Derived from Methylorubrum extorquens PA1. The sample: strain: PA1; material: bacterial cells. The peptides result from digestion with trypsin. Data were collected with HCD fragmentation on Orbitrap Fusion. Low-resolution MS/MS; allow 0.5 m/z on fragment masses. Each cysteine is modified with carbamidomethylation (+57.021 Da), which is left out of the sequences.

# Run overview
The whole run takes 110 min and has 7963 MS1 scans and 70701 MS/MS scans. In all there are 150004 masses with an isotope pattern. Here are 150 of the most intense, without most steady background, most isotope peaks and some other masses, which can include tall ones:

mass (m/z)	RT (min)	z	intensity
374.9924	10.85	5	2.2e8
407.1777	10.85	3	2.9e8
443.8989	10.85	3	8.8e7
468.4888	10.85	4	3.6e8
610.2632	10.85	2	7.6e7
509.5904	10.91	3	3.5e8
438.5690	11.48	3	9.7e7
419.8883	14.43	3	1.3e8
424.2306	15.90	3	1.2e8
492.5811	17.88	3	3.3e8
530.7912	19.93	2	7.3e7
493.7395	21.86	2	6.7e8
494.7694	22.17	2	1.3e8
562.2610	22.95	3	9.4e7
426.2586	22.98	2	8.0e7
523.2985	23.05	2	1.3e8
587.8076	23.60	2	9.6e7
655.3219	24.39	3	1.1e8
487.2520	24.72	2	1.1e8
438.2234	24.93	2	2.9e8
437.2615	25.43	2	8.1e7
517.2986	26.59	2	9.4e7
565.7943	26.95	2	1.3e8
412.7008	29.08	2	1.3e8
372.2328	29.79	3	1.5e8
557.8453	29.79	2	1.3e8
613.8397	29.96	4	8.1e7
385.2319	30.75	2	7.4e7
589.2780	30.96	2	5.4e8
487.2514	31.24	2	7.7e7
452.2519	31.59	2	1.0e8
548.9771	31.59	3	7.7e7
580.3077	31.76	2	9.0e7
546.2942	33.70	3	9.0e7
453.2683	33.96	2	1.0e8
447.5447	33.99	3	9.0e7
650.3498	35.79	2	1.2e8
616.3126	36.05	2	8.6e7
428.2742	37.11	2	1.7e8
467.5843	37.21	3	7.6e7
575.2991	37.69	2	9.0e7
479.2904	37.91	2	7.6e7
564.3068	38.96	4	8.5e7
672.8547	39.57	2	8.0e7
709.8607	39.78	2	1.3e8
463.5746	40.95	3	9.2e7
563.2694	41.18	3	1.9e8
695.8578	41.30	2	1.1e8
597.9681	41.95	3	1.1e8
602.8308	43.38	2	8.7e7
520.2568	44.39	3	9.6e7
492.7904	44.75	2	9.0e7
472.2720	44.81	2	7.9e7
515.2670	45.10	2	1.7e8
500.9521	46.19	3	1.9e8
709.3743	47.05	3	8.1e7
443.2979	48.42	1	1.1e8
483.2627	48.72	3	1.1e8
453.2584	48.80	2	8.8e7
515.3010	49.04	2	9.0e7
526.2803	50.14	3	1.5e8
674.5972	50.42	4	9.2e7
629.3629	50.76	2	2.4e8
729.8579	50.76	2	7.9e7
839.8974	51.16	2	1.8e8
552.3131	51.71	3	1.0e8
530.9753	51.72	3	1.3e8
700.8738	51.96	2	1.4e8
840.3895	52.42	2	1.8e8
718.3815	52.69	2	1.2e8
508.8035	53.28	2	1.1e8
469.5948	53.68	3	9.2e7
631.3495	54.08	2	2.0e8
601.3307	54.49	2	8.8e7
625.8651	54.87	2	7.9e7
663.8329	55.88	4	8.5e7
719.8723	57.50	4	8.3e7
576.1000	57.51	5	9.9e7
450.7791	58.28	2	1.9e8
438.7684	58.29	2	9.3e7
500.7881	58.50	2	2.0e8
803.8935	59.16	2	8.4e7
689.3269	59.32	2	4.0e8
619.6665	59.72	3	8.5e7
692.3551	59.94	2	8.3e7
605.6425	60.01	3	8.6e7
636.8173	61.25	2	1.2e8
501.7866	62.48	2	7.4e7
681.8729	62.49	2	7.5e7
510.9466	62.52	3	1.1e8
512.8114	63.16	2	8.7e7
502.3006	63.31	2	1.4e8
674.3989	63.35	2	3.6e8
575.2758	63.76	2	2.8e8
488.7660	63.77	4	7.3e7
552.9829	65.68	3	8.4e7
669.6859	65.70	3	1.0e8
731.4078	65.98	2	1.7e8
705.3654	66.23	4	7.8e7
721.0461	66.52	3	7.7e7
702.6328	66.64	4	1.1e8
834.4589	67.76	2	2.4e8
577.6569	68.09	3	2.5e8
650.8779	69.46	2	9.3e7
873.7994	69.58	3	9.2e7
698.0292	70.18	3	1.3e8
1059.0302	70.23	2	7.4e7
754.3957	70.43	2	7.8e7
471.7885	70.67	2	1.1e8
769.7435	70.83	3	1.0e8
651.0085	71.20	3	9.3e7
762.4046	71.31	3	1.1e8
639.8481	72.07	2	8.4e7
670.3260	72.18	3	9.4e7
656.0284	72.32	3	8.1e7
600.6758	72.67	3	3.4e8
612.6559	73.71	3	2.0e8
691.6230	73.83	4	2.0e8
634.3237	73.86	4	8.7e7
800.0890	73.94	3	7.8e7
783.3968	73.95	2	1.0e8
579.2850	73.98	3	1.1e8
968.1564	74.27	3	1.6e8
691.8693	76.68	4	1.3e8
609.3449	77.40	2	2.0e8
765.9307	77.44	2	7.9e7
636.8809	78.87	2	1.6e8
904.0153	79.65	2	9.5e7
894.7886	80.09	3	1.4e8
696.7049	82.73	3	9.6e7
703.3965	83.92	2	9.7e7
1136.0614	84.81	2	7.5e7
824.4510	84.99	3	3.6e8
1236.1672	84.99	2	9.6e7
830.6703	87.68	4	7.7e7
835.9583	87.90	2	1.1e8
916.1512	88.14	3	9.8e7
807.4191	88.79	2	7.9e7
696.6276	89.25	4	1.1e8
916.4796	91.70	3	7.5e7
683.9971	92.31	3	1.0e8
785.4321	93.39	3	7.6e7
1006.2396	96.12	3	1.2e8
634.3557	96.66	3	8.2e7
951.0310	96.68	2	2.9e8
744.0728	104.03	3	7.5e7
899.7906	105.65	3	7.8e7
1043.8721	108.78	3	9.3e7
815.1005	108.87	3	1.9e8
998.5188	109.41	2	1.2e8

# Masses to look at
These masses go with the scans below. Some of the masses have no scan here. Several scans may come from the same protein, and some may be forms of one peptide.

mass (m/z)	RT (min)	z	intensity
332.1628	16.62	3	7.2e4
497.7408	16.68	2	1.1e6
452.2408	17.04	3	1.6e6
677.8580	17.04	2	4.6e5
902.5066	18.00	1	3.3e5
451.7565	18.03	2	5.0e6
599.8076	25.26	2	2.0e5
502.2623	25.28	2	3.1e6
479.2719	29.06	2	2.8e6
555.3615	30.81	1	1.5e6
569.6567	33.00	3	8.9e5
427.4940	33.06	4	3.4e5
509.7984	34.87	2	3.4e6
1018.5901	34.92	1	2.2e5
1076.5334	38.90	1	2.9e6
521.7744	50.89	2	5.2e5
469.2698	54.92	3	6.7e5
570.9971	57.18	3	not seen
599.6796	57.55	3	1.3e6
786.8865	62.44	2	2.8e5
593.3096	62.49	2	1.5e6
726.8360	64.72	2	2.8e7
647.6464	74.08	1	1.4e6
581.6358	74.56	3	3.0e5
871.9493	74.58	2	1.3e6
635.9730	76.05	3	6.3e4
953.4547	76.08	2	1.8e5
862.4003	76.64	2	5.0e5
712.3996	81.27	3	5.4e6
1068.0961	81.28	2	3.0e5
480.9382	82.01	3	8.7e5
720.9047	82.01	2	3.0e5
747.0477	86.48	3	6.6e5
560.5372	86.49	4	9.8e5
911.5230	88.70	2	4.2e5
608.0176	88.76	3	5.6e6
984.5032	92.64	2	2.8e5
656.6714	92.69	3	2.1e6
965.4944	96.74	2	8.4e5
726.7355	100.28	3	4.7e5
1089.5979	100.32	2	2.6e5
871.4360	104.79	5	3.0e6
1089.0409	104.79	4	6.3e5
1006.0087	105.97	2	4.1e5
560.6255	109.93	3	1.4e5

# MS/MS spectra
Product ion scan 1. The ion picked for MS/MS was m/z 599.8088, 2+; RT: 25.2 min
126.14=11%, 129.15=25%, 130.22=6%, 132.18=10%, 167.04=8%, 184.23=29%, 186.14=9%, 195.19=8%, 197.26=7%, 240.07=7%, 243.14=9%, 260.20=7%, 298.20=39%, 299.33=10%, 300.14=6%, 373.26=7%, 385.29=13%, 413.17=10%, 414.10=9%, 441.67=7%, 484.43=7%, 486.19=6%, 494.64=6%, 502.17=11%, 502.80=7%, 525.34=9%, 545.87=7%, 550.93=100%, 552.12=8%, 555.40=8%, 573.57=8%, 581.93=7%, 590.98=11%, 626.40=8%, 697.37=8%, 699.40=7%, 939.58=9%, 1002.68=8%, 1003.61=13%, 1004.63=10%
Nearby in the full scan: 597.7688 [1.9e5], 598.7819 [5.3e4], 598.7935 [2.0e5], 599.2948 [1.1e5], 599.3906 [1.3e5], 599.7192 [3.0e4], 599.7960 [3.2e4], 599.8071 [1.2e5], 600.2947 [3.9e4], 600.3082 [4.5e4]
Identified fragments:
ion	m/z
y1	132.18
b2-H2O	240.07
y2-NH3	243.14
y2	260.20
y5-H2O or b9(2+)	413.17
b4	484.43
y6	502.17
b5	555.40
y7	573.57
precursor-H2O(2+)	590.98
b6	626.40
b7	697.37
b11	939.58
Potential peptides:
#1 KEPEAAAAGGGQI (confidence 0.99)

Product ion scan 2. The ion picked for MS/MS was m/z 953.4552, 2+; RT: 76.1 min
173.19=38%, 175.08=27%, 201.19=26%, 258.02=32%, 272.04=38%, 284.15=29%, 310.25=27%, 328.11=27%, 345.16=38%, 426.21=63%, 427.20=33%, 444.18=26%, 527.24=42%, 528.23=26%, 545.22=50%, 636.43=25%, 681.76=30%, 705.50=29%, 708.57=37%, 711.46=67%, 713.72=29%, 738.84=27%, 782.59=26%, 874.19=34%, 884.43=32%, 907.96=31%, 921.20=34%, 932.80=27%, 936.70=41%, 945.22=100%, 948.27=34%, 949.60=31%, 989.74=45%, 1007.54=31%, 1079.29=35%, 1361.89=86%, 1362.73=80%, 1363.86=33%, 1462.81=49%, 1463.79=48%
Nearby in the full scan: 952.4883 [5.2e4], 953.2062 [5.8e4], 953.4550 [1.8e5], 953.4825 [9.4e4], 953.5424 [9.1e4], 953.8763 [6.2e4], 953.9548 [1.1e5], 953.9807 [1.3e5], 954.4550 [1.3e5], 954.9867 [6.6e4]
Identified fragments:
ion	m/z
y1	175.08
b2	258.02
b3-NH3	328.11
b3	345.16
b4-H2O	426.21
b4	444.18
b5-H2O	527.24
b5	545.22
y13(2+)	681.76
y6	708.57
y9	949.60
y13	1361.89
y13 M+1	1362.73
y14	1462.81
y14 M+1	1463.79
Potential peptides:
#1 CPSVTPEEGGALSFLADR (confidence 0.90)

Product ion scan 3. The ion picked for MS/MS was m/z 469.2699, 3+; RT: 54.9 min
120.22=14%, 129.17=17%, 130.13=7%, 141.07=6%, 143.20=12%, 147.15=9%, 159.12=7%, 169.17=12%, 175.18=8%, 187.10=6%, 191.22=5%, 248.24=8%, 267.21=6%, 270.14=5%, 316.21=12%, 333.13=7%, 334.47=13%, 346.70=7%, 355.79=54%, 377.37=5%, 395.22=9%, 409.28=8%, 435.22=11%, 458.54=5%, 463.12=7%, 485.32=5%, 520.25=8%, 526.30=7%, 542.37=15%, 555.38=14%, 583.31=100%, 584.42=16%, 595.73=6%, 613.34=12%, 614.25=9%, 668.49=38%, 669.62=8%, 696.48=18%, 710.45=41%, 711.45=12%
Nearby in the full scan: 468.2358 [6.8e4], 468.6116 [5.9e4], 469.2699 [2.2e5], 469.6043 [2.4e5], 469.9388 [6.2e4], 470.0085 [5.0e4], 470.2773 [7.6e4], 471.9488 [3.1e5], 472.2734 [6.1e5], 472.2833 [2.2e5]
Identified fragments:
ion	m/z
imm(F)	120.22
y1-H2O	129.17
y1	147.15
y2	248.24
b2	270.14
y6(2+)	355.79
y3	395.22
b6	526.30
y4	542.37
b7	583.31
b7 M+1	584.42
y5	613.34
b8	696.48
y6	710.45
y6 M+1	711.45
Potential peptides:
#1 IRAGGAGIPAFFTK (confidence 0.99)

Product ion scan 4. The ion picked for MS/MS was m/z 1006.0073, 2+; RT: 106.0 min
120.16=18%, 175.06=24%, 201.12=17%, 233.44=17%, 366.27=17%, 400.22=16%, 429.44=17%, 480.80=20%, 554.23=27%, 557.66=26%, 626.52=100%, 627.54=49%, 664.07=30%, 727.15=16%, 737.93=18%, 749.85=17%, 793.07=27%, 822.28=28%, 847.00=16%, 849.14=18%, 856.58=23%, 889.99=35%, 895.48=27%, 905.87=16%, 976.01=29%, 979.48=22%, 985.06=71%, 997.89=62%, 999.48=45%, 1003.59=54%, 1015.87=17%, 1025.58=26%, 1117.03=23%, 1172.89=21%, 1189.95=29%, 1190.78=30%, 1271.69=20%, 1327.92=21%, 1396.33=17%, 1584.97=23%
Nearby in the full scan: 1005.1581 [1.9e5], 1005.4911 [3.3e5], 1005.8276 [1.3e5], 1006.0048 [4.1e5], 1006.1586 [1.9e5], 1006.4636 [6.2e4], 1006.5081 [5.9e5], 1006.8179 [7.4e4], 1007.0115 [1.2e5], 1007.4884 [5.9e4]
Identified fragments:
ion	m/z
imm(F)	120.16
y1	175.06
a4	400.22
b6-H2O	554.23
y6	626.52
y6 M+1	627.54
y11(2+)	664.07
b8	822.28
y15(2+)	849.14
y8	856.58
precursor-NH3(2+)	997.89
y9	1003.59
y10	1189.95
Potential peptides:
#1 (+43.01)-GVDLSGLHWFDDPVALAR (confidence 0.35)
#2 anything else (confidence 0.65)

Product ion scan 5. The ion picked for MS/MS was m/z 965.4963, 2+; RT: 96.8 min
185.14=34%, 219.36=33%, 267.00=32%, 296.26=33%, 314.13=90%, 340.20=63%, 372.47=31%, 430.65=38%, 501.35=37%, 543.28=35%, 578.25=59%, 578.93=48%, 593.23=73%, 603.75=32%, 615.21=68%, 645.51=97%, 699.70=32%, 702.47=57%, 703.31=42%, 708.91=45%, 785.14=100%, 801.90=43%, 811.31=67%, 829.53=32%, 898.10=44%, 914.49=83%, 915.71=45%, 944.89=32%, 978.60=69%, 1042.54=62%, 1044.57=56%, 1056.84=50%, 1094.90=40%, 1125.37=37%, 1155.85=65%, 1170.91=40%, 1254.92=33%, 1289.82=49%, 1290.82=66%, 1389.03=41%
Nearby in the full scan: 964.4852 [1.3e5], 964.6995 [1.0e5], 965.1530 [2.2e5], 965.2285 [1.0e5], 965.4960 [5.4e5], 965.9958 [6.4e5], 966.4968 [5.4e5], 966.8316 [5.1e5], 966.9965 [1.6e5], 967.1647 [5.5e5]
Identified fragments:
ion	m/z
b2	185.14
b3-H2O	296.26
b3	314.13
y4	372.47
y5	501.35
y7	645.51
y8	702.47
y10	914.49
y13	1289.82
y14	1389.03
Potential peptides:
#1 SPEIDVFVELVGGSEGPAK (confidence 0.99)

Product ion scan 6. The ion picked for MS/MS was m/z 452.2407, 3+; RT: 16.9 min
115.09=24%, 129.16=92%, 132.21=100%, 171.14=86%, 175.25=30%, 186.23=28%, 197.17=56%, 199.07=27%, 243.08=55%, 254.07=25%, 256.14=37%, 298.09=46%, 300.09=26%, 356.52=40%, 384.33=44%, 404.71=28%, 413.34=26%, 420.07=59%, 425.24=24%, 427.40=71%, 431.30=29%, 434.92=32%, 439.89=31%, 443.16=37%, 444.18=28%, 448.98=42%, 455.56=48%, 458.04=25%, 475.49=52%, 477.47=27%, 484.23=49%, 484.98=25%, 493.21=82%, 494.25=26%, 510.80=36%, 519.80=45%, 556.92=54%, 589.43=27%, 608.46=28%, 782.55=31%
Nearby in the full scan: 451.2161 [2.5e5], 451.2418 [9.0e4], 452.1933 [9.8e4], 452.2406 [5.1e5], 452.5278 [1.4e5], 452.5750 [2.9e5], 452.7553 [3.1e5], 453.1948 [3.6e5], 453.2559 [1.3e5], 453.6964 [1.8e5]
Identified fragments:
ion	m/z
a1	129.16
y1	132.21
y3-NH3	300.09
b6(2+)	356.52
y5-H2O	413.34
b8(2+)	427.40
y5	431.30
y6-H2O	484.23
b11(2+)	519.80
b7	782.55
Potential peptides:
#1 RKEPEAAAAGGGQI (confidence 0.98)

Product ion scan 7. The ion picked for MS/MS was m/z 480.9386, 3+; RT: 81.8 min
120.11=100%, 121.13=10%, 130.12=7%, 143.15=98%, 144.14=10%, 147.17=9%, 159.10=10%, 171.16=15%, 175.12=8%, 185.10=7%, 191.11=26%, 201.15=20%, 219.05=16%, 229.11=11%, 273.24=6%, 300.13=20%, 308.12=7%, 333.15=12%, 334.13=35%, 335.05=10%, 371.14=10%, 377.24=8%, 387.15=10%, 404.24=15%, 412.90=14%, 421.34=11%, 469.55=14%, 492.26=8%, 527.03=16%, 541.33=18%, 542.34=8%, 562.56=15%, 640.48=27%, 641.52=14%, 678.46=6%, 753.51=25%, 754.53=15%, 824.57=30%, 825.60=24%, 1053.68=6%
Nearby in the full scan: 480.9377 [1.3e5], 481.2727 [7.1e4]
Identified fragments:
ion	m/z
imm(F)	120.11
y1-NH3	130.12
a2	143.15
y1	147.17
imm(W)	159.10
b2	171.16
b3-H2O or b6-H2O(2+)	300.13
y2	333.15
y6(2+)	377.24
y3-NH3	387.15
y3	404.24
y7(2+)	412.90
y8(2+)	469.55
y9(2+)	527.03
y4	541.33
y4 M+1	542.34
y10(2+)	562.56
y5	640.48
y5 M+1	641.52
y6	753.51
y6 M+1	754.53
y7	824.57
Potential peptides:
#1 GLFADLAIVHAWK (confidence 0.99)

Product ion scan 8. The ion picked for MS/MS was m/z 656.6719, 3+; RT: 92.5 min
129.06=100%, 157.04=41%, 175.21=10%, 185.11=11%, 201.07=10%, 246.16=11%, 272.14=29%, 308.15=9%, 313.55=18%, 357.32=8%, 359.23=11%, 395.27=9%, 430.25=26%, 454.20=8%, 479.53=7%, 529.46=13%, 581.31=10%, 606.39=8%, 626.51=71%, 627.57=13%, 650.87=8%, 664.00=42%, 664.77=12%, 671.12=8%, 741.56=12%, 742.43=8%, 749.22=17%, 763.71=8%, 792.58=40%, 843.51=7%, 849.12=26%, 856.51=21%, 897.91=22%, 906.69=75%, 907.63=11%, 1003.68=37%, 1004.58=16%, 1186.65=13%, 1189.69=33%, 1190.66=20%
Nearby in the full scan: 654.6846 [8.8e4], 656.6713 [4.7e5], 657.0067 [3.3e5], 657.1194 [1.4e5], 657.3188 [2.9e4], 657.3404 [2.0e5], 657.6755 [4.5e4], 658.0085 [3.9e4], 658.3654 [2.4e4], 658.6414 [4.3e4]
Identified fragments:
ion	m/z
a2	129.06
b2	157.04
y1	175.21
y2	246.16
b3	272.14
a4	357.32
y3	359.23
y4	430.25
b5-H2O	454.20
y5	529.46
y6	626.51
y6 M+1	627.57
precursor-H2O(3+)	650.87
y11(2+)	664.00
y7	741.56
y7 M+1	742.43
y13(2+)	749.22
y14(2+)	792.58
y15(2+)	849.12
y8	856.51
b17(2+) or y16-H2O(2+)	897.91
y16(2+)	906.69
y9	1003.68
y9 M+1	1004.58
y10	1189.69
y10 M+1	1190.66
Potential peptides:
#1 GVDLSGLHWFDDPVALAR (confidence 0.99)

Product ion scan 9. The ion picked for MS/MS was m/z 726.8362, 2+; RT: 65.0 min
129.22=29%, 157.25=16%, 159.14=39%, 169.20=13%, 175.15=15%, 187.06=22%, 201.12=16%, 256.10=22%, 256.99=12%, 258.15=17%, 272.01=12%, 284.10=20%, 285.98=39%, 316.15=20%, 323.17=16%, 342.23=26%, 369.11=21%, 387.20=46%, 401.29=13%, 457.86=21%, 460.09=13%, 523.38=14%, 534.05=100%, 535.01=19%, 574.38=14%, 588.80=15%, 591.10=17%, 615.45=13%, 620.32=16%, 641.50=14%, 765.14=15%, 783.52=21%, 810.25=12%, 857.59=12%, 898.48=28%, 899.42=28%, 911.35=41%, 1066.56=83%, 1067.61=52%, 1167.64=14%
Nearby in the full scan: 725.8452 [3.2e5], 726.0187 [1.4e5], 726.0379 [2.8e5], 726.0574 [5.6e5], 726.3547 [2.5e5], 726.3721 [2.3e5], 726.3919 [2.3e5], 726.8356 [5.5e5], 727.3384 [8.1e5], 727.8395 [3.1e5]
Identified fragments: none
Potential peptides: unidentified

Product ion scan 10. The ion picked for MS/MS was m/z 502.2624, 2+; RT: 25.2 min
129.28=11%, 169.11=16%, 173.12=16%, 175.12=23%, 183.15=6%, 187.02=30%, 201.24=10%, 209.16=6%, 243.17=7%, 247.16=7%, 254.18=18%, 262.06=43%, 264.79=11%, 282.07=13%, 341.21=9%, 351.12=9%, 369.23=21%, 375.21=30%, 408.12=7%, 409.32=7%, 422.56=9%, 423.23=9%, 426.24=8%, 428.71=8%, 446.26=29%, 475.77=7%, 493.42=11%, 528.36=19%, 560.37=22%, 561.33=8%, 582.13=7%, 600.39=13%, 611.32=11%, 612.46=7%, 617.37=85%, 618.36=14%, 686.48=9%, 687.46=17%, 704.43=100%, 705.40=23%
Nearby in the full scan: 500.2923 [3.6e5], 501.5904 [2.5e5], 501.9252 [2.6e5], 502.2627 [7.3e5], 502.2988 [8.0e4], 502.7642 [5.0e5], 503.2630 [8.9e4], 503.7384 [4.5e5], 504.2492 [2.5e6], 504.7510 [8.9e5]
Identified fragments:
ion	m/z
b2-H2O	169.11
y1	175.12
b2	187.02
y2	262.06
b3-H2O	282.07
b4-H2O	369.23
y3	375.21
b5-H2O	426.24
y9-H2O(2+)	428.71
y4	446.26
precursor-H2O(2+)	493.42
y5	560.37
y5 M+1	561.33
b7-H2O	611.32
y6	617.37
y6 M+1	618.36
y7	704.43
y7 M+1	705.40
Potential peptides:
#1 EGLSGNAISR (confidence 0.99)

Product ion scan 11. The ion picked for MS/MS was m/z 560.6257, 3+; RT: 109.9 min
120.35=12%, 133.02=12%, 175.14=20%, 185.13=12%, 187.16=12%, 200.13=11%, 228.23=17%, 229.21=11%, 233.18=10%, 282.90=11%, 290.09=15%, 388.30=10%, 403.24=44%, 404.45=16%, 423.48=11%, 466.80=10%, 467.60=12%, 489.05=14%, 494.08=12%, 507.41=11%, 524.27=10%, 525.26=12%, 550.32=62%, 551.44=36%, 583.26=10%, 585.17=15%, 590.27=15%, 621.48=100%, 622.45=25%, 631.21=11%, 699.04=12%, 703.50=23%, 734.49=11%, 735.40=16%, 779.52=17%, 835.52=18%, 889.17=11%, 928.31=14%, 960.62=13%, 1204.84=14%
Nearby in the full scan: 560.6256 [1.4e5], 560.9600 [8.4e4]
Identified fragments:
ion	m/z
y1	175.14
a3	200.13
b3	228.23
y2	290.09
y3	403.24
b9(2+)	423.48
y4	550.32
b6	590.27
y5	621.48
y5 M+1	622.45
b7	703.50
y6	734.49
y7	835.52
Potential peptides:
#1 GGIACMLAATLAFLDR (confidence 0.99)

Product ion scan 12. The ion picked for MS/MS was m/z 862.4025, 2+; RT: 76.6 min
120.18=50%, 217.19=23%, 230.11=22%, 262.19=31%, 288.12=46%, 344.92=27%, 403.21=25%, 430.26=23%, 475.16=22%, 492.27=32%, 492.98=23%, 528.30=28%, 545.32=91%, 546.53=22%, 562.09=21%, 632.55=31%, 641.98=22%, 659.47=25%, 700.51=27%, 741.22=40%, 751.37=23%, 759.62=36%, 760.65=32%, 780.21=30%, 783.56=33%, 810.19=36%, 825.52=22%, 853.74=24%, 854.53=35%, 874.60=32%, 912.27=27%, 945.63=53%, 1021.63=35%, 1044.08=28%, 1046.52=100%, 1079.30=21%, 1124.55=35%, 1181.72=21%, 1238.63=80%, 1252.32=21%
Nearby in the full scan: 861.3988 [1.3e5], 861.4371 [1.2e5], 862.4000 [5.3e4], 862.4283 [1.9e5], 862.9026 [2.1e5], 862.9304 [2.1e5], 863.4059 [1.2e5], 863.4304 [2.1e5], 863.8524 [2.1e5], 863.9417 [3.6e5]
Identified fragments:
ion	m/z
b2	262.19
y2	288.12
b4-NH3	475.16
b4	492.27
y5-NH3	528.30
y5	545.32
a6	751.37
y7	759.62
y14-H2O(2+)	780.21
precursor-H2O(2+)	853.74
y8	874.60
y9	945.63
y10	1046.52
Potential peptides:
#1 FNDDWTADTLGAEIR (confidence 0.99)

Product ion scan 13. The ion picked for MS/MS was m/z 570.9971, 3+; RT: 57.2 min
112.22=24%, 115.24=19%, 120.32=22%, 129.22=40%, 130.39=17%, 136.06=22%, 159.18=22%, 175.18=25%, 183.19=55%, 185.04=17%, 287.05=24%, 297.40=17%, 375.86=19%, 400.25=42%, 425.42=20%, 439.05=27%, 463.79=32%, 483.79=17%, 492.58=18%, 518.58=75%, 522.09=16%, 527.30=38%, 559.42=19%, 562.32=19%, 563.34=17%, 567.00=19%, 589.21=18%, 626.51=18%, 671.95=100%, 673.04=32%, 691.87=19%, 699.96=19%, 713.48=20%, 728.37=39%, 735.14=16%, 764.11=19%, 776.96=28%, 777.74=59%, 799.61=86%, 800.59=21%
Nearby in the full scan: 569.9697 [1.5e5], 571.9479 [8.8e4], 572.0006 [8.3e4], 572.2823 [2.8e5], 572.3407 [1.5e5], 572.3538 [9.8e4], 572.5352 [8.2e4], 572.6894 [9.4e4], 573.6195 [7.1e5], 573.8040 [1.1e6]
Identified fragments:
ion	m/z
b2	159.18
y1	175.18
y7(2+)	400.25
y14(3+)	518.58
y5	589.21
y12(2+)	671.95
y13(2+)	728.37
y14(2+)	776.96
y7	799.61
y7 M+1	800.59
Potential peptides:
#1 ASPLNSDVKPITISIR (confidence 0.90)

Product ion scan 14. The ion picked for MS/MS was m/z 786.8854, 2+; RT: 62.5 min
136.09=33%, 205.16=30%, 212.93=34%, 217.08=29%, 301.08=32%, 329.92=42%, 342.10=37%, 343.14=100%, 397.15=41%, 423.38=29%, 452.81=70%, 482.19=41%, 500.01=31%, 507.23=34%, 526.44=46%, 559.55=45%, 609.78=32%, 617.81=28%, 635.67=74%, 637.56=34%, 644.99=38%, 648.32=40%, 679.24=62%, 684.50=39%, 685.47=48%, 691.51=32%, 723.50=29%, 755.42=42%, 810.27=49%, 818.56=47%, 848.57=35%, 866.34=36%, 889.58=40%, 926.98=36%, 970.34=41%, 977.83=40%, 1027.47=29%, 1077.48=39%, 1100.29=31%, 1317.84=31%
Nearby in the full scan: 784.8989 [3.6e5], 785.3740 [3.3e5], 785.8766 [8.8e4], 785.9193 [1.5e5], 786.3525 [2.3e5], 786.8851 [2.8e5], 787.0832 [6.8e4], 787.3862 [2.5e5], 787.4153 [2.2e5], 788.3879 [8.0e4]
Identified fragments:
ion	m/z
y5	648.32
b7	684.50
b8	755.42
y7	818.56
y8	889.58
Potential peptides:
#1 AVDPATEAAVSAWER (confidence 0.60)
#2 anything else (confidence 0.40)

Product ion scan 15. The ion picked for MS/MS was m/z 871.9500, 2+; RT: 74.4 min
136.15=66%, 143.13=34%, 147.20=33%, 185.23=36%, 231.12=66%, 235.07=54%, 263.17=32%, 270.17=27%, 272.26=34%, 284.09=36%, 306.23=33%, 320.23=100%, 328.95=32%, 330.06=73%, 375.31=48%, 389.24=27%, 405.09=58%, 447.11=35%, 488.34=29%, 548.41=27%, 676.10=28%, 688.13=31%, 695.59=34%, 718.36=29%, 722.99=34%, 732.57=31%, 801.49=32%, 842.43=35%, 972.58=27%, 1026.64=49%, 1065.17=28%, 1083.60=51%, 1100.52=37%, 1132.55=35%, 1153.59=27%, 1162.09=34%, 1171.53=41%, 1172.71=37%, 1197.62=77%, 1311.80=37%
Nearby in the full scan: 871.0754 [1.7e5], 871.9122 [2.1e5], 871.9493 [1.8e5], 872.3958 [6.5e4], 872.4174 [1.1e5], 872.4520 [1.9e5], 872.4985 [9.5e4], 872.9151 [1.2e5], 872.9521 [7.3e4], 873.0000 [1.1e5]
Identified fragments:
ion	m/z
imm(Y)	136.15
a2	235.07
b2	263.17
b3	320.23
y3	375.31
y4	488.34
b8-NH3	801.49
y8	1026.64
y9	1083.60
y10	1197.62
Potential peptides:
#1 VYGILNGTCNYILSR (confidence 0.99)

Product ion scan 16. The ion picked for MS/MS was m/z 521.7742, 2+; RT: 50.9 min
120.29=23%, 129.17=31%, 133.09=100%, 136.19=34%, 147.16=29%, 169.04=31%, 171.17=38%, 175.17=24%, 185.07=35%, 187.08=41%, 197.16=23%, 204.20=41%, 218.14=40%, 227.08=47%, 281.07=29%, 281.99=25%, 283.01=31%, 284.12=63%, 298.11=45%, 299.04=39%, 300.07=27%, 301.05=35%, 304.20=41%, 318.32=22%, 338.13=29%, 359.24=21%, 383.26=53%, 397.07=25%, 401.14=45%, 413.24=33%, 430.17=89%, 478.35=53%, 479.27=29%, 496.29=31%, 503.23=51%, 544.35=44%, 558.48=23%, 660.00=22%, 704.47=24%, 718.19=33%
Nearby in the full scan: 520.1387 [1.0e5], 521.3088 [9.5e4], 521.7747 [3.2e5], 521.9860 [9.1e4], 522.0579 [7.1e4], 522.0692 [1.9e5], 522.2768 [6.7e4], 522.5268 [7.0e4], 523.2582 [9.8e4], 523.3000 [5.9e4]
Identified fragments:
ion	m/z
y1	133.09
b2	171.17
y2	204.20
b3	284.12
b4	383.26
y4	430.17
Potential peptides:
#1 VALVTEPEAN (confidence 0.95)

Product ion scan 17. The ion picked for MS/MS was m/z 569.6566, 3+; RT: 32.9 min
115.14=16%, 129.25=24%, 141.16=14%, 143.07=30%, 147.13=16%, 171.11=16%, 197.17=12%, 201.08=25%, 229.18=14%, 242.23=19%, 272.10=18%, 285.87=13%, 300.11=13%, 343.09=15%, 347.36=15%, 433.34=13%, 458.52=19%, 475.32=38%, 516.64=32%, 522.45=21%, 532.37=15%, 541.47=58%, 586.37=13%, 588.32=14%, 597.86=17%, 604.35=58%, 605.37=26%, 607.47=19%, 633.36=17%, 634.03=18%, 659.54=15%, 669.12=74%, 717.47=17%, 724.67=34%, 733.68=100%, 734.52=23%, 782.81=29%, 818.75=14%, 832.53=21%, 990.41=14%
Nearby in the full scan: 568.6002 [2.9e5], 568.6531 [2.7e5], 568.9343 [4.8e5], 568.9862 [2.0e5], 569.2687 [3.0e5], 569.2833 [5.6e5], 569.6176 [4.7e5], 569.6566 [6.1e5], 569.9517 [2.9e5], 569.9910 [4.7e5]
Identified fragments:
ion	m/z
a2	115.14
b2	143.07
y1	147.13
b3	242.23
y4	433.34
y16(3+)	522.45
y5	532.37
y11(2+)	541.47
b13(2+)	588.32
y12(2+)	597.86
y13(2+)	633.36
y14(2+)	669.12
y15(2+)	733.68
y16(2+)	782.81
y17(2+)	818.75
Potential peptides:
#1 AAVEAALGAGKHVVTANK (confidence 0.99)

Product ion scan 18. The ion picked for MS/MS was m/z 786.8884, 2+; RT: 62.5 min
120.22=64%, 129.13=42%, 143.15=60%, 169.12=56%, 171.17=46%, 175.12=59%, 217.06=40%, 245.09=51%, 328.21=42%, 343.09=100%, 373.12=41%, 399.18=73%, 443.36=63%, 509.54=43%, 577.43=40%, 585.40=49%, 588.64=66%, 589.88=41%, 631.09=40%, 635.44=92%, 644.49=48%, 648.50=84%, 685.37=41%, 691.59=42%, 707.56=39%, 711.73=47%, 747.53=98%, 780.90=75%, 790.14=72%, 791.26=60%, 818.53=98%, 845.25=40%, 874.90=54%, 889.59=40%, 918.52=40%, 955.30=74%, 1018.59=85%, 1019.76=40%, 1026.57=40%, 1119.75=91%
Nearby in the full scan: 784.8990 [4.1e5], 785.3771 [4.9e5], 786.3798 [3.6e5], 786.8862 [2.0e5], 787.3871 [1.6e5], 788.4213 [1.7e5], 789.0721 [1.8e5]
Identified fragments:
ion	m/z
a2	143.15
b2	171.17
y1	175.12
y12(2+)	644.49
y5	648.50
y6	747.53
y7	818.53
y8	889.59
y9	1018.59
y9 M+1	1019.76
y10	1119.75
Potential peptides:
#1 AVDPATEAAVSAWER (confidence 0.99)

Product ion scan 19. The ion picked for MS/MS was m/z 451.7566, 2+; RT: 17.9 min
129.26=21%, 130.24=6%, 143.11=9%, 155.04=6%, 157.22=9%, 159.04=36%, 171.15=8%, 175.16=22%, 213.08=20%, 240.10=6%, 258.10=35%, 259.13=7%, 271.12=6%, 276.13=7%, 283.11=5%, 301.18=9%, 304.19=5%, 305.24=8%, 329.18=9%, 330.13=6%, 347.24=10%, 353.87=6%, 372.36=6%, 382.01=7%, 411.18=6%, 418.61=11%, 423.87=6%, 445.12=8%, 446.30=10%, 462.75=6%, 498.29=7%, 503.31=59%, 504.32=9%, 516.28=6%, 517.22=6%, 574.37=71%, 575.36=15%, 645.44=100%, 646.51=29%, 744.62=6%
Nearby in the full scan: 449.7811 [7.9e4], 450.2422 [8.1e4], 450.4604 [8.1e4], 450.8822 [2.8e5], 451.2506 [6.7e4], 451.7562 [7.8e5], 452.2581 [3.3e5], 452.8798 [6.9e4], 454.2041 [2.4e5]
Identified fragments:
ion	m/z
y1-H2O	157.22
b2	159.04
y1	175.16
b3-H2O	240.10
b3	258.10
y2	276.13
a4	301.18
b4	329.18
y3	347.24
y4	446.30
y5	503.31
y5 M+1	504.32
y6	574.37
y6 M+1	575.36
y7	645.44
y7 M+1	646.51
Potential peptides:
#1 TGVAAGVATR (confidence 0.99)

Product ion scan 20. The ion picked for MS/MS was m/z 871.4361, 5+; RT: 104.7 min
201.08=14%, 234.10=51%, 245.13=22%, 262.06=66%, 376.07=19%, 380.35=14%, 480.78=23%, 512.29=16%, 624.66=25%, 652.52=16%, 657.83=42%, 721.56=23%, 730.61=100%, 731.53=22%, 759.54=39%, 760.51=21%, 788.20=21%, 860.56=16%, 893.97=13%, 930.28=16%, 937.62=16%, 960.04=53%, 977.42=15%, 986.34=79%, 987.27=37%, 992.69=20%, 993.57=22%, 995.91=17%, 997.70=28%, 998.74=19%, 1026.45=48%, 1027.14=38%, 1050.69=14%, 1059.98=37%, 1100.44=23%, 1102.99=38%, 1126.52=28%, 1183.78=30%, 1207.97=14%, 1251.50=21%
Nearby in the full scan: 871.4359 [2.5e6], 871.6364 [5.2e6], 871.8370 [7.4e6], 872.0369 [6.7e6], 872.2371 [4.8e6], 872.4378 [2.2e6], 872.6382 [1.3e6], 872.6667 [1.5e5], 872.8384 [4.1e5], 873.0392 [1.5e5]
Identified fragments:
ion	m/z
a2	234.10
b2-NH3	245.13
b2	262.06
b3	376.07
y7(2+)	380.35
y11(2+)	624.66
y13(2+)	730.61
y7	759.54
y7 M+1	760.51
y14(2+) or b7-H2O	788.20
y8	860.56
y17(2+)	937.62
y18(2+)	986.34
y27(3+)	992.69
y9	997.70
y9 M+1	998.74
y28(3+)	1026.45
y19(2+)	1050.69
y20(2+)	1100.44
Potential peptides:
#1 NFNPMMATAAEVTVAQVEHLVEPGEIDPDHIHTPGIFIGR (confidence 0.90)

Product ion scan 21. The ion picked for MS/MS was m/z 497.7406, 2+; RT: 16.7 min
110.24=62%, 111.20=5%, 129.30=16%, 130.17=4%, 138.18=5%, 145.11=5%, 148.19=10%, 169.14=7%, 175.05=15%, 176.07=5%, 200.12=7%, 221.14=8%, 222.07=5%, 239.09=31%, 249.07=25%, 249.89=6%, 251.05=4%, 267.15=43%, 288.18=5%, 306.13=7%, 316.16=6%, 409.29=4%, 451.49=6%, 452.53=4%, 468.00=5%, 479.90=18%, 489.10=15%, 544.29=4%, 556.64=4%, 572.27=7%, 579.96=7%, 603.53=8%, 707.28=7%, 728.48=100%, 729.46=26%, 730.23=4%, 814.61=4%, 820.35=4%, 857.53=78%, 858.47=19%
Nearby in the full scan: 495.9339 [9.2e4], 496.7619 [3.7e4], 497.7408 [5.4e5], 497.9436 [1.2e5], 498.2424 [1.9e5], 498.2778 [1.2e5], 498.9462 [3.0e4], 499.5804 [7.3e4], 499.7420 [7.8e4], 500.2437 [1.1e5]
Identified fragments:
ion	m/z
y1	175.05
a2	239.09
b2-H2O	249.07
b2	267.15
y2	288.18
b3-H2O	306.13
y3	451.49
precursor-H2O(2+)	489.10
b5	544.29
b6	707.28
y6	728.48
y6 M+1	729.46
b7	820.35
y7	857.53
y7 M+1	858.47
Potential peptides:
#1 HEGGYYIR (confidence 0.99)

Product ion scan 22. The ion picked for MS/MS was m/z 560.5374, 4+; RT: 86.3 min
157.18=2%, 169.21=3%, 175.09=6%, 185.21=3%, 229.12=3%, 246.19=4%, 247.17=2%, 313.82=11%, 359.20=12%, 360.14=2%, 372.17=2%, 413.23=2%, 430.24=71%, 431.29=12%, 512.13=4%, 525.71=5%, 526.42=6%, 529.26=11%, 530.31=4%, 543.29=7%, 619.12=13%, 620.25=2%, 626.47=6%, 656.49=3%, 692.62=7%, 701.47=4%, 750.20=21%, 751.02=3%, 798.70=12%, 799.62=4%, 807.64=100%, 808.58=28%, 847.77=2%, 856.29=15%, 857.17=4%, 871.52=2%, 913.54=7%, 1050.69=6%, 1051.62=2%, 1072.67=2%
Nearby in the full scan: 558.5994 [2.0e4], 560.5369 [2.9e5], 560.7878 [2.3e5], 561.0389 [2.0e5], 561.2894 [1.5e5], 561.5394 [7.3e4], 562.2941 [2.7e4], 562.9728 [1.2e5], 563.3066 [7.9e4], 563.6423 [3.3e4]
Against scan 8, this peptide measures about 271.13 Da heavier. Shared peaks include that scan's y1, y2, y3, y4, y5 and y6. Shifted by that mass: scan 8's b3 to 543.29 (b5 here).
Identified fragments:
ion	m/z
y1-H2O	157.18
y1	175.09
y2-NH3	229.12
y2	246.19
y6(2+)	313.82
y3	359.20
y3 M+1	360.14
b7(2+)	372.17
y4	430.24
y4 M+1	431.29
b10(2+)	525.71
y5	529.26
y5 M+1	530.31
b5	543.29
b11(2+)	619.12
y6	626.47
b6	656.49
b12(2+)	692.62
b13(2+)	750.20
b14-H2O(2+)	798.70
b14(2+)	807.64
y8 or b15(2+)	856.29
b9	913.54
b10	1050.69
b10 M+1	1051.62
Potential peptides:
#1 DRGVDLSGLHWFDDPVALAR (confidence 0.99)

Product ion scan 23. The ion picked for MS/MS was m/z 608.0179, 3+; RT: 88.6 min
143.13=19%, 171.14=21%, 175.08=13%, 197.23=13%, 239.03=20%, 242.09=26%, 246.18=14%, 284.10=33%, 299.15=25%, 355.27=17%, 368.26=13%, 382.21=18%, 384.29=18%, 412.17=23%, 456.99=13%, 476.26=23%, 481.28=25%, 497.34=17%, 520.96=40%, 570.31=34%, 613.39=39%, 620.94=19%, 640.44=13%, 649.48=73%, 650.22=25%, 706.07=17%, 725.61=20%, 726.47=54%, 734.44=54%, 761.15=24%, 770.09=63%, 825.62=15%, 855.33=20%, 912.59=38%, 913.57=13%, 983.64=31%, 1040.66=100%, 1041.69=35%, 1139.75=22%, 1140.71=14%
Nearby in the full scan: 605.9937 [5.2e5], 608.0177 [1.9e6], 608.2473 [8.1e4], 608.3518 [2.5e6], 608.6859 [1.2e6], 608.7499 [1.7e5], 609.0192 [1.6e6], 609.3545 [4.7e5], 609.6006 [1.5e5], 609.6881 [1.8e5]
Identified fragments:
ion	m/z
a2	143.13
b2	171.14
y1	175.08
y2	246.18
b4	355.27
a5	384.29
b5	412.17
y8(2+)	456.99
y4	476.26
y10(2+)	520.96
y11(2+)	570.31
y5	613.39
y12(2+)	620.94
y13-H2O(2+)	640.44
y13(2+)	649.48
y14(2+)	706.07
y15-H2O(2+)	725.61
y6	726.47
y15(2+)	734.44
y16-H2O(2+)	761.15
y16(2+)	770.09
y7	825.62
y18(2+)	855.33
y8	912.59
y8 M+1	913.57
y9	983.64
y10	1040.66
y10 M+1	1041.69
y11	1139.75
y11 M+1	1140.71
Potential peptides:
#1 LGIAGLGTVGASVLHMVAR (confidence 0.99)

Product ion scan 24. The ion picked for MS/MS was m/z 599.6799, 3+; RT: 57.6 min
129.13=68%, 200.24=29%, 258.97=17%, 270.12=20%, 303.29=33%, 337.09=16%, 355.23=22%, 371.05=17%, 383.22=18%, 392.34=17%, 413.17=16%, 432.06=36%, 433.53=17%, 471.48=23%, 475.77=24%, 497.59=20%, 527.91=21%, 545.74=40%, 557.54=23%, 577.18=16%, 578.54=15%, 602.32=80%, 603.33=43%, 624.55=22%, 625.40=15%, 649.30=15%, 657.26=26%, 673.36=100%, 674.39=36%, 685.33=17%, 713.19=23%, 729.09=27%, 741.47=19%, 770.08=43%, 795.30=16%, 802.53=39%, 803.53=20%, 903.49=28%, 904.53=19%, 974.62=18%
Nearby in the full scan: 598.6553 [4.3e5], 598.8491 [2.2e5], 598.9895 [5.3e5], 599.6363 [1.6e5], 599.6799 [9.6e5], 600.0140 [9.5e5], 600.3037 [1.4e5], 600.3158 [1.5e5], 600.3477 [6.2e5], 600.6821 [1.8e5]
Identified fragments:
ion	m/z
y2	303.29
b3	355.23
y3	432.06
y11-H2O(2+)	578.54
y5	602.32
b6	624.55
y6	673.36
y6 M+1	674.39
y7	802.53
y7 M+1	803.53
y8	903.49
y8 M+1	904.53
y9	974.62
Potential peptides:
#1 IKLLGVAQATEAGIEQR (confidence 0.99)

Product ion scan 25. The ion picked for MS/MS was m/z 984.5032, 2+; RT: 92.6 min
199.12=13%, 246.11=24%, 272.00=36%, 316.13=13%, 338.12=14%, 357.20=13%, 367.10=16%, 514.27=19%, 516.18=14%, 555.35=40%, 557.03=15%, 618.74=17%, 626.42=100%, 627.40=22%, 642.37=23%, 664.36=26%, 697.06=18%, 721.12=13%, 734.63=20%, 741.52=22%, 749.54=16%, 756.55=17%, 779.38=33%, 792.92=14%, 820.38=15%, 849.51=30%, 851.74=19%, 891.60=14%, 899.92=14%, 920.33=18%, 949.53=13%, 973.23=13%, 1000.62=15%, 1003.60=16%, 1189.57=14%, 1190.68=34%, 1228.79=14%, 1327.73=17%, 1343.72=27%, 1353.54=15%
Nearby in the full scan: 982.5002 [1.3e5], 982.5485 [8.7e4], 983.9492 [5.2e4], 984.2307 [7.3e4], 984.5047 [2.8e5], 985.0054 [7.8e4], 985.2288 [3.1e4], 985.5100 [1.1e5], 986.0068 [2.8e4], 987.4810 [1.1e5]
Same neutral mass as scan 8, in a different charge state and at about the same time. The peaks in common include that scan's b3, y2, y6, y7, y9 and y10.
Identified fragments:
ion	m/z
y2	246.11
b3	272.00
a4	357.20
b4-H2O	367.10
b10(2+)	557.03
y6	626.42
y6 M+1	627.40
b7	642.37
y7	741.52
b8	779.38
y9	1003.60
y10	1189.57
Potential peptides:
#1 GVDLSGLHWFDDPVALAR (confidence 0.90)

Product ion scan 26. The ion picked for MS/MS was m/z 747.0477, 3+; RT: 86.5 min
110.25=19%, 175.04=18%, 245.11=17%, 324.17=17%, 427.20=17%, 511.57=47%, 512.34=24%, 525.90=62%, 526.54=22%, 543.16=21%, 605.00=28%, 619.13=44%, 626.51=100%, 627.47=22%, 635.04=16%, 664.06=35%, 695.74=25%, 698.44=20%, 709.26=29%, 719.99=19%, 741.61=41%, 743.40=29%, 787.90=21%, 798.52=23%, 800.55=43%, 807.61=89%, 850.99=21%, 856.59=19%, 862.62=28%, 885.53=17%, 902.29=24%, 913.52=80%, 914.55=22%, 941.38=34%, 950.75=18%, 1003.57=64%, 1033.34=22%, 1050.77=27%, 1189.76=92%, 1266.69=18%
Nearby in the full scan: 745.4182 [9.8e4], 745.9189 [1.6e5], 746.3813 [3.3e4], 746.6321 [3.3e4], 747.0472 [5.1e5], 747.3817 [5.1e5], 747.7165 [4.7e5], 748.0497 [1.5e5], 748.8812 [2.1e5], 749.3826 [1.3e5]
The same neutral mass as scan 22, at another charge and at about the same time. Shared peaks include that scan's b5, b9, b10, b10(2+), b11(2+), b14(2+), y1 and y6.
Identified fragments:
ion	m/z
imm(H)	110.25
y1	175.04
y5-H2O	511.57
b10(2+)	525.90
b5	543.16
y16(3+)	605.00
b11(2+)	619.13
y6	626.51
y6 M+1	627.47
y11(2+)	664.06
y7	741.61
b7	743.40
b14-H2O(2+)	798.52
b8	800.55
b14(2+)	807.61
y8	856.59
a9	885.53
b9	913.52
b9 M+1	914.55
b17(2+)	941.38
y9	1003.57
b19(2+)	1033.34
b10	1050.77
y10	1189.76
Potential peptides:
#1 DRGVDLSGLHWFDDPVALAR (confidence 0.99)

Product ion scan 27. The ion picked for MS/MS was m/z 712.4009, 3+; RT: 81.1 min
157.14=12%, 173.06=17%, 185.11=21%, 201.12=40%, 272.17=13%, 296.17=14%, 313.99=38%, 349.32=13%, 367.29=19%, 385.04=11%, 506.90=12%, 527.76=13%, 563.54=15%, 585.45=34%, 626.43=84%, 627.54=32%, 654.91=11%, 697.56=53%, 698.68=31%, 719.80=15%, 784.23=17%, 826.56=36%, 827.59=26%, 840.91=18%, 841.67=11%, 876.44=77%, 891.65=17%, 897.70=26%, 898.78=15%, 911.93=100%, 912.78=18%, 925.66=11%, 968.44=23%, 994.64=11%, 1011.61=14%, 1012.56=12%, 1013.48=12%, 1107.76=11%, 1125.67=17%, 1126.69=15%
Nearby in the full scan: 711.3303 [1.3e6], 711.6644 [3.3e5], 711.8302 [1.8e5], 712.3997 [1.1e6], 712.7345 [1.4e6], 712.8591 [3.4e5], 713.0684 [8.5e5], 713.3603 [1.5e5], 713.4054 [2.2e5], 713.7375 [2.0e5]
Identified fragments:
ion	m/z
y1-H2O	157.14
b2	201.12
b3-H2O	296.17
y5(2+)	313.99
y6(2+)	349.32
b4-H2O	367.29
b10(2+)	506.90
b11(2+)	563.54
y5	626.43
y5 M+1	627.54
y6	697.56
y6 M+1	698.68
b14(2+)	719.80
y14(2+)	784.23
y7	826.56
y15(2+)	840.91
y16(2+)	876.44
y8	897.70
y8 M+1	898.78
y17(2+)	911.93
y18(2+)	968.44
y19-H2O(2+) or b10-H2O	994.64
b11	1125.67
b11 M+1	1126.69
Potential peptides:
#1 EALAAIDRDGLLAEAPQLIR (confidence 0.99)

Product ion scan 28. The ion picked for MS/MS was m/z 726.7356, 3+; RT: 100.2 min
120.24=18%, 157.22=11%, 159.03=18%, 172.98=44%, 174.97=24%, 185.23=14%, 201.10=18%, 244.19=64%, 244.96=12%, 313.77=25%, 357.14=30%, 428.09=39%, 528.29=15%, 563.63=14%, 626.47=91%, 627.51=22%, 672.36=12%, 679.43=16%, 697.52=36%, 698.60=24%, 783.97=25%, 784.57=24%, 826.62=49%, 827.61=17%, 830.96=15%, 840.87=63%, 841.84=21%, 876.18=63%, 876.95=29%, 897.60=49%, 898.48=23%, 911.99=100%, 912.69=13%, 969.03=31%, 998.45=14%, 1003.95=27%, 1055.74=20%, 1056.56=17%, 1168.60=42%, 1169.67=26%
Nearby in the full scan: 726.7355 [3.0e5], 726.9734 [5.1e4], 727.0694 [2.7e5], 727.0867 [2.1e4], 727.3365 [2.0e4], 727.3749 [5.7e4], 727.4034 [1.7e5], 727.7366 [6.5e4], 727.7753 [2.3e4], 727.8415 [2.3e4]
Against scan 27, this peptide measures about 43.00 Da heavier. Shared peaks include scan 27's y5(2+), y6, y7, y8, y14(2+), y15(2+), y16(2+) and y17(2+). Moved by the same mass, divided by the ion's charge: scan 27's b2 to 244.19, b10(2+) to 528.29, b11 to 1168.60.
Identified fragments:
ion	m/z
y1-H2O	157.22
b1	172.98
y1	174.97
b2	244.19
y5(2+)	313.77
b3	357.14
b4	428.09
b10(2+)	528.29
y5	626.47
y5 M+1	627.51
y6-H2O	679.43
y6	697.52
y14(2+)	783.97
y7	826.62
y7 M+1	827.61
y15(2+)	840.87
y16(2+)	876.18
y8	897.60
y8 M+1	898.48
y17(2+)	911.99
b9	998.45
y19(2+)	1003.95
b10	1055.74
b10 M+1	1056.56
b11	1168.60
b11 M+1	1169.67
Potential peptides:
#1 (+43.01)-EALAAIDRDGLLAEAPQLIR (confidence 0.90)

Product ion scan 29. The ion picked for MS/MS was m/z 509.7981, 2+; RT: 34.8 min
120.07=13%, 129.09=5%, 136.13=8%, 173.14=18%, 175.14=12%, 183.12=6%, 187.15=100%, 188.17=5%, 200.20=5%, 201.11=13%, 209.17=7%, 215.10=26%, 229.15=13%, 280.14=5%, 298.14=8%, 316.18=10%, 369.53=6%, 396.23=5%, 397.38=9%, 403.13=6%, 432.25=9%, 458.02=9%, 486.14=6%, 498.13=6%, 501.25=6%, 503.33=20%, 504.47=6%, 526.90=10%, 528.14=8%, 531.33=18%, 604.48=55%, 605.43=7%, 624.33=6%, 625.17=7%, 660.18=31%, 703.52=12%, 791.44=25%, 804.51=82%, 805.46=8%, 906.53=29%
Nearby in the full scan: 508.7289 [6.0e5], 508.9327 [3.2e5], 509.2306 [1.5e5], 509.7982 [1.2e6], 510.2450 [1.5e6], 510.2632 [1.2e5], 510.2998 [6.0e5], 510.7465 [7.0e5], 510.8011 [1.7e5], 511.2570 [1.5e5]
Identified fragments:
ion	m/z
y1	175.14
a2	187.15
b2	215.10
y2-NH3	229.15
b3-H2O	298.14
b3	316.18
b4-H2O	397.38
y4	432.25
y5	503.33
y5 M+1	504.47
y6	604.48
y6 M+1	605.43
y7	703.52
y8	804.51
y8 M+1	805.46
Potential peptides:
#1 TITVTAVSAR (confidence 0.99)

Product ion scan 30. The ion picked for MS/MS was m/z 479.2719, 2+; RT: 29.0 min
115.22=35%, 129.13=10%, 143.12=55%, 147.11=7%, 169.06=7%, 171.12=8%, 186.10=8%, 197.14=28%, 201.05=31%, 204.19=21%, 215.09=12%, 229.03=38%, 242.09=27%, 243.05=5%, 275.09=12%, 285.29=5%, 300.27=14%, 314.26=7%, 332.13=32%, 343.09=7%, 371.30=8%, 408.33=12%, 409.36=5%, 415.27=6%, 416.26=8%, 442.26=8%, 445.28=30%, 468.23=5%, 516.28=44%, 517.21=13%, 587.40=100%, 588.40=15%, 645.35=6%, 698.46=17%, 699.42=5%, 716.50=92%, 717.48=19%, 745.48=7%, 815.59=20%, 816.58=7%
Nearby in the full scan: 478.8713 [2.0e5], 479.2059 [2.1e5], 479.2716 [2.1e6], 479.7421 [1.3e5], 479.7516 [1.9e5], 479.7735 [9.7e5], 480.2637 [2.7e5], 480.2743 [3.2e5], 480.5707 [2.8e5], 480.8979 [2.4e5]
Relative to scan 17, this peptide measures about 749.42 Da lighter. Recurring here: scan 17's b2, b3 and y1. Moved by the same mass, divided by the ion's charge: scan 17's y16(2+) to 408.33 (y9(2+) here).
Identified fragments:
ion	m/z
a2	115.22
y1-H2O	129.13
b2	143.12
y1	147.11
y2-H2O	186.10
y2	204.19
b3	242.09
y3	275.09
y4-H2O	314.26
y4	332.13
a4	343.09
b4	371.30
y9(2+)	408.33
b5	442.26
y5	445.28
y6	516.28
y6 M+1	517.21
y7	587.40
y7 M+1	588.40
y8-H2O	698.46
y8	716.50
y8 M+1	717.48
y9	815.59
y9 M+1	816.58
Potential peptides:
#1 AAVEAALGAGK (confidence 0.99)

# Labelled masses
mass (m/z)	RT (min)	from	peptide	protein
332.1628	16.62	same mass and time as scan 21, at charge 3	HEGGYYIR	Homoserine dehydrogenase (A0AAX3WKY6)
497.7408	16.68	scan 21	HEGGYYIR	Homoserine dehydrogenase (A0AAX3WKY6)
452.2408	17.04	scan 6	RKEPEAAAAGGGQI	atoD
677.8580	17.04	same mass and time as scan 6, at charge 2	RKEPEAAAAGGGQI	atoD
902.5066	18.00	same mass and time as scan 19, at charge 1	TGVAAGVATR	Homoserine dehydrogenase (A0AAX3WKY6)
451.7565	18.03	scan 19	TGVAAGVATR	Homoserine dehydrogenase (A0AAX3WKY6)
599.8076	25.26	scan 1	KEPEAAAAGGGQI	atoD
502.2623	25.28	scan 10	EGLSGNAISR	Homoserine dehydrogenase (A0AAX3WKY6)
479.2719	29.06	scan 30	AAVEAALGAGK	Homoserine dehydrogenase (A0AAX3WKY6)
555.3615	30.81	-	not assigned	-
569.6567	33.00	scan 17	AAVEAALGAGKHVVTANK	Homoserine dehydrogenase (A0AAX3WKY6)
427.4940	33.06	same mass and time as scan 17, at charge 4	AAVEAALGAGKHVVTANK	Homoserine dehydrogenase (A0AAX3WKY6)
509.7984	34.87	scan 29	TITVTAVSAR	Homoserine dehydrogenase (A0AAX3WKY6)
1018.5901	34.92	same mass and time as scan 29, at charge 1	TITVTAVSAR	Homoserine dehydrogenase (A0AAX3WKY6)
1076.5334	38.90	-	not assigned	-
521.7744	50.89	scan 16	VALVTEPEAN	Biopolymer transport protein ExbD/TolR (A0A1S1P375)
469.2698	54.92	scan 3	IRAGGAGIPAFFTK	atoD
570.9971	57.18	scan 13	ASPLNSDVKPITISIR	Biopolymer transport protein ExbD/TolR (A0A1S1P375)
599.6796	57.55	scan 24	IKLLGVAQATEAGIEQR	Homoserine dehydrogenase (A0AAX3WKY6)
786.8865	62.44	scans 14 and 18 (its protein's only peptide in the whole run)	AVDPATEAAVSAWER	Anti-sigma K factor RskA C-terminal domain-containing protein (A0A2N9ALG9) (rests on one peptide)
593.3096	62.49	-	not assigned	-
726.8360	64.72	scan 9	not assigned	-
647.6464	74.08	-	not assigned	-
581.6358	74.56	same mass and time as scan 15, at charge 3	VYGILNGTCNYILSR	Homoserine dehydrogenase (A0AAX3WKY6)
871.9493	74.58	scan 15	VYGILNGTCNYILSR	Homoserine dehydrogenase (A0AAX3WKY6)
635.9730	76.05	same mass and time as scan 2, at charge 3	CPSVTPEEGGALSFLADR	dapE
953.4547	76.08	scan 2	CPSVTPEEGGALSFLADR	dapE
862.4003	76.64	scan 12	FNDDWTADTLGAEIR	dapE
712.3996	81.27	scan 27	EALAAIDRDGLLAEAPQLIR	Homoserine dehydrogenase (A0AAX3WKY6)
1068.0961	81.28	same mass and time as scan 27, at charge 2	EALAAIDRDGLLAEAPQLIR	Homoserine dehydrogenase (A0AAX3WKY6)
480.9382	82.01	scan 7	GLFADLAIVHAWK	atoD
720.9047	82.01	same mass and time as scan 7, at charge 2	GLFADLAIVHAWK	atoD
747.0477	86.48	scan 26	DRGVDLSGLHWFDDPVALAR	Homoserine dehydrogenase (A0AAX3WKY6)
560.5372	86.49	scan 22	DRGVDLSGLHWFDDPVALAR	Homoserine dehydrogenase (A0AAX3WKY6)
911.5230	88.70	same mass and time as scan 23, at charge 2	LGIAGLGTVGASVLHMVAR	Homoserine dehydrogenase (A0AAX3WKY6)
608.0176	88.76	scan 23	LGIAGLGTVGASVLHMVAR	Homoserine dehydrogenase (A0AAX3WKY6)
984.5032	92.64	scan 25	GVDLSGLHWFDDPVALAR	Homoserine dehydrogenase (A0AAX3WKY6)
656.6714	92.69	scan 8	GVDLSGLHWFDDPVALAR	Homoserine dehydrogenase (A0AAX3WKY6)
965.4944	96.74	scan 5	SPEIDVFVELVGGSEGPAK	Homoserine dehydrogenase (A0AAX3WKY6)
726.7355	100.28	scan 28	(+43.01)-EALAAIDRDGLLAEAPQLIR	Homoserine dehydrogenase (A0AAX3WKY6)
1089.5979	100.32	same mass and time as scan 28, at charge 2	(+43.01)-EALAAIDRDGLLAEAPQLIR	Homoserine dehydrogenase (A0AAX3WKY6)
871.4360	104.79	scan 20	NFNPMMATAAEVTVAQVEHLVEPGEIDPDHIHTPGIFIGR	atoD
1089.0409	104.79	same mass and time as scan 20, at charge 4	NFNPMMATAAEVTVAQVEHLVEPGEIDPDHIHTPGIFIGR	atoD
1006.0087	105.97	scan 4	(+43.01)-GVDLSGLHWFDDPVALAR (only a guess)	Homoserine dehydrogenase (A0AAX3WKY6), if the peptide is right
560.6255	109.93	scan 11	GGIACMLAATLAFLDR	dapE

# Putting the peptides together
- Scans 1, 3, 6, 7 and 20: 5 peptides of Acetyl-CoA:acetoacetyl-CoA transferase, alpha subunit (atoD, A0A1S1NZ53, Methylorubrum extorquens). These scans cover residues 108-121, 147-159, 174-213 and 232-245 of its 245 residues.
- Scans 2, 11 and 12: 3 peptides of Succinyl-diaminopimelate desuccinylase (dapE, A9W376, Methylorubrum extorquens). These scans cover residues 16-33, 109-124 and 266-280 of its 385 residues.
- Scans 5, 8, 10, 15, 17, 19, 21, 22, 23, 24, 25, 26, 27, 28, 29 and 30: 13 peptides of Homoserine dehydrogenase (KEC54_11305, A0AAX3WKY6, Methylorubrum extorquens). These scans cover residues 7-25, 37-46, 51-107, 146-170, 248-264, 346-353, 360-369 and 417-436 of its 440 residues. Scan 4 may belong here too.
- Scans 13 and 16: 2 peptides of Biopolymer transport protein ExbD/TolR (BK022_18250, A0A1S1P375, Methylorubrum extorquens). These scans cover residues 64-79 and 140-149 of its 149 residues.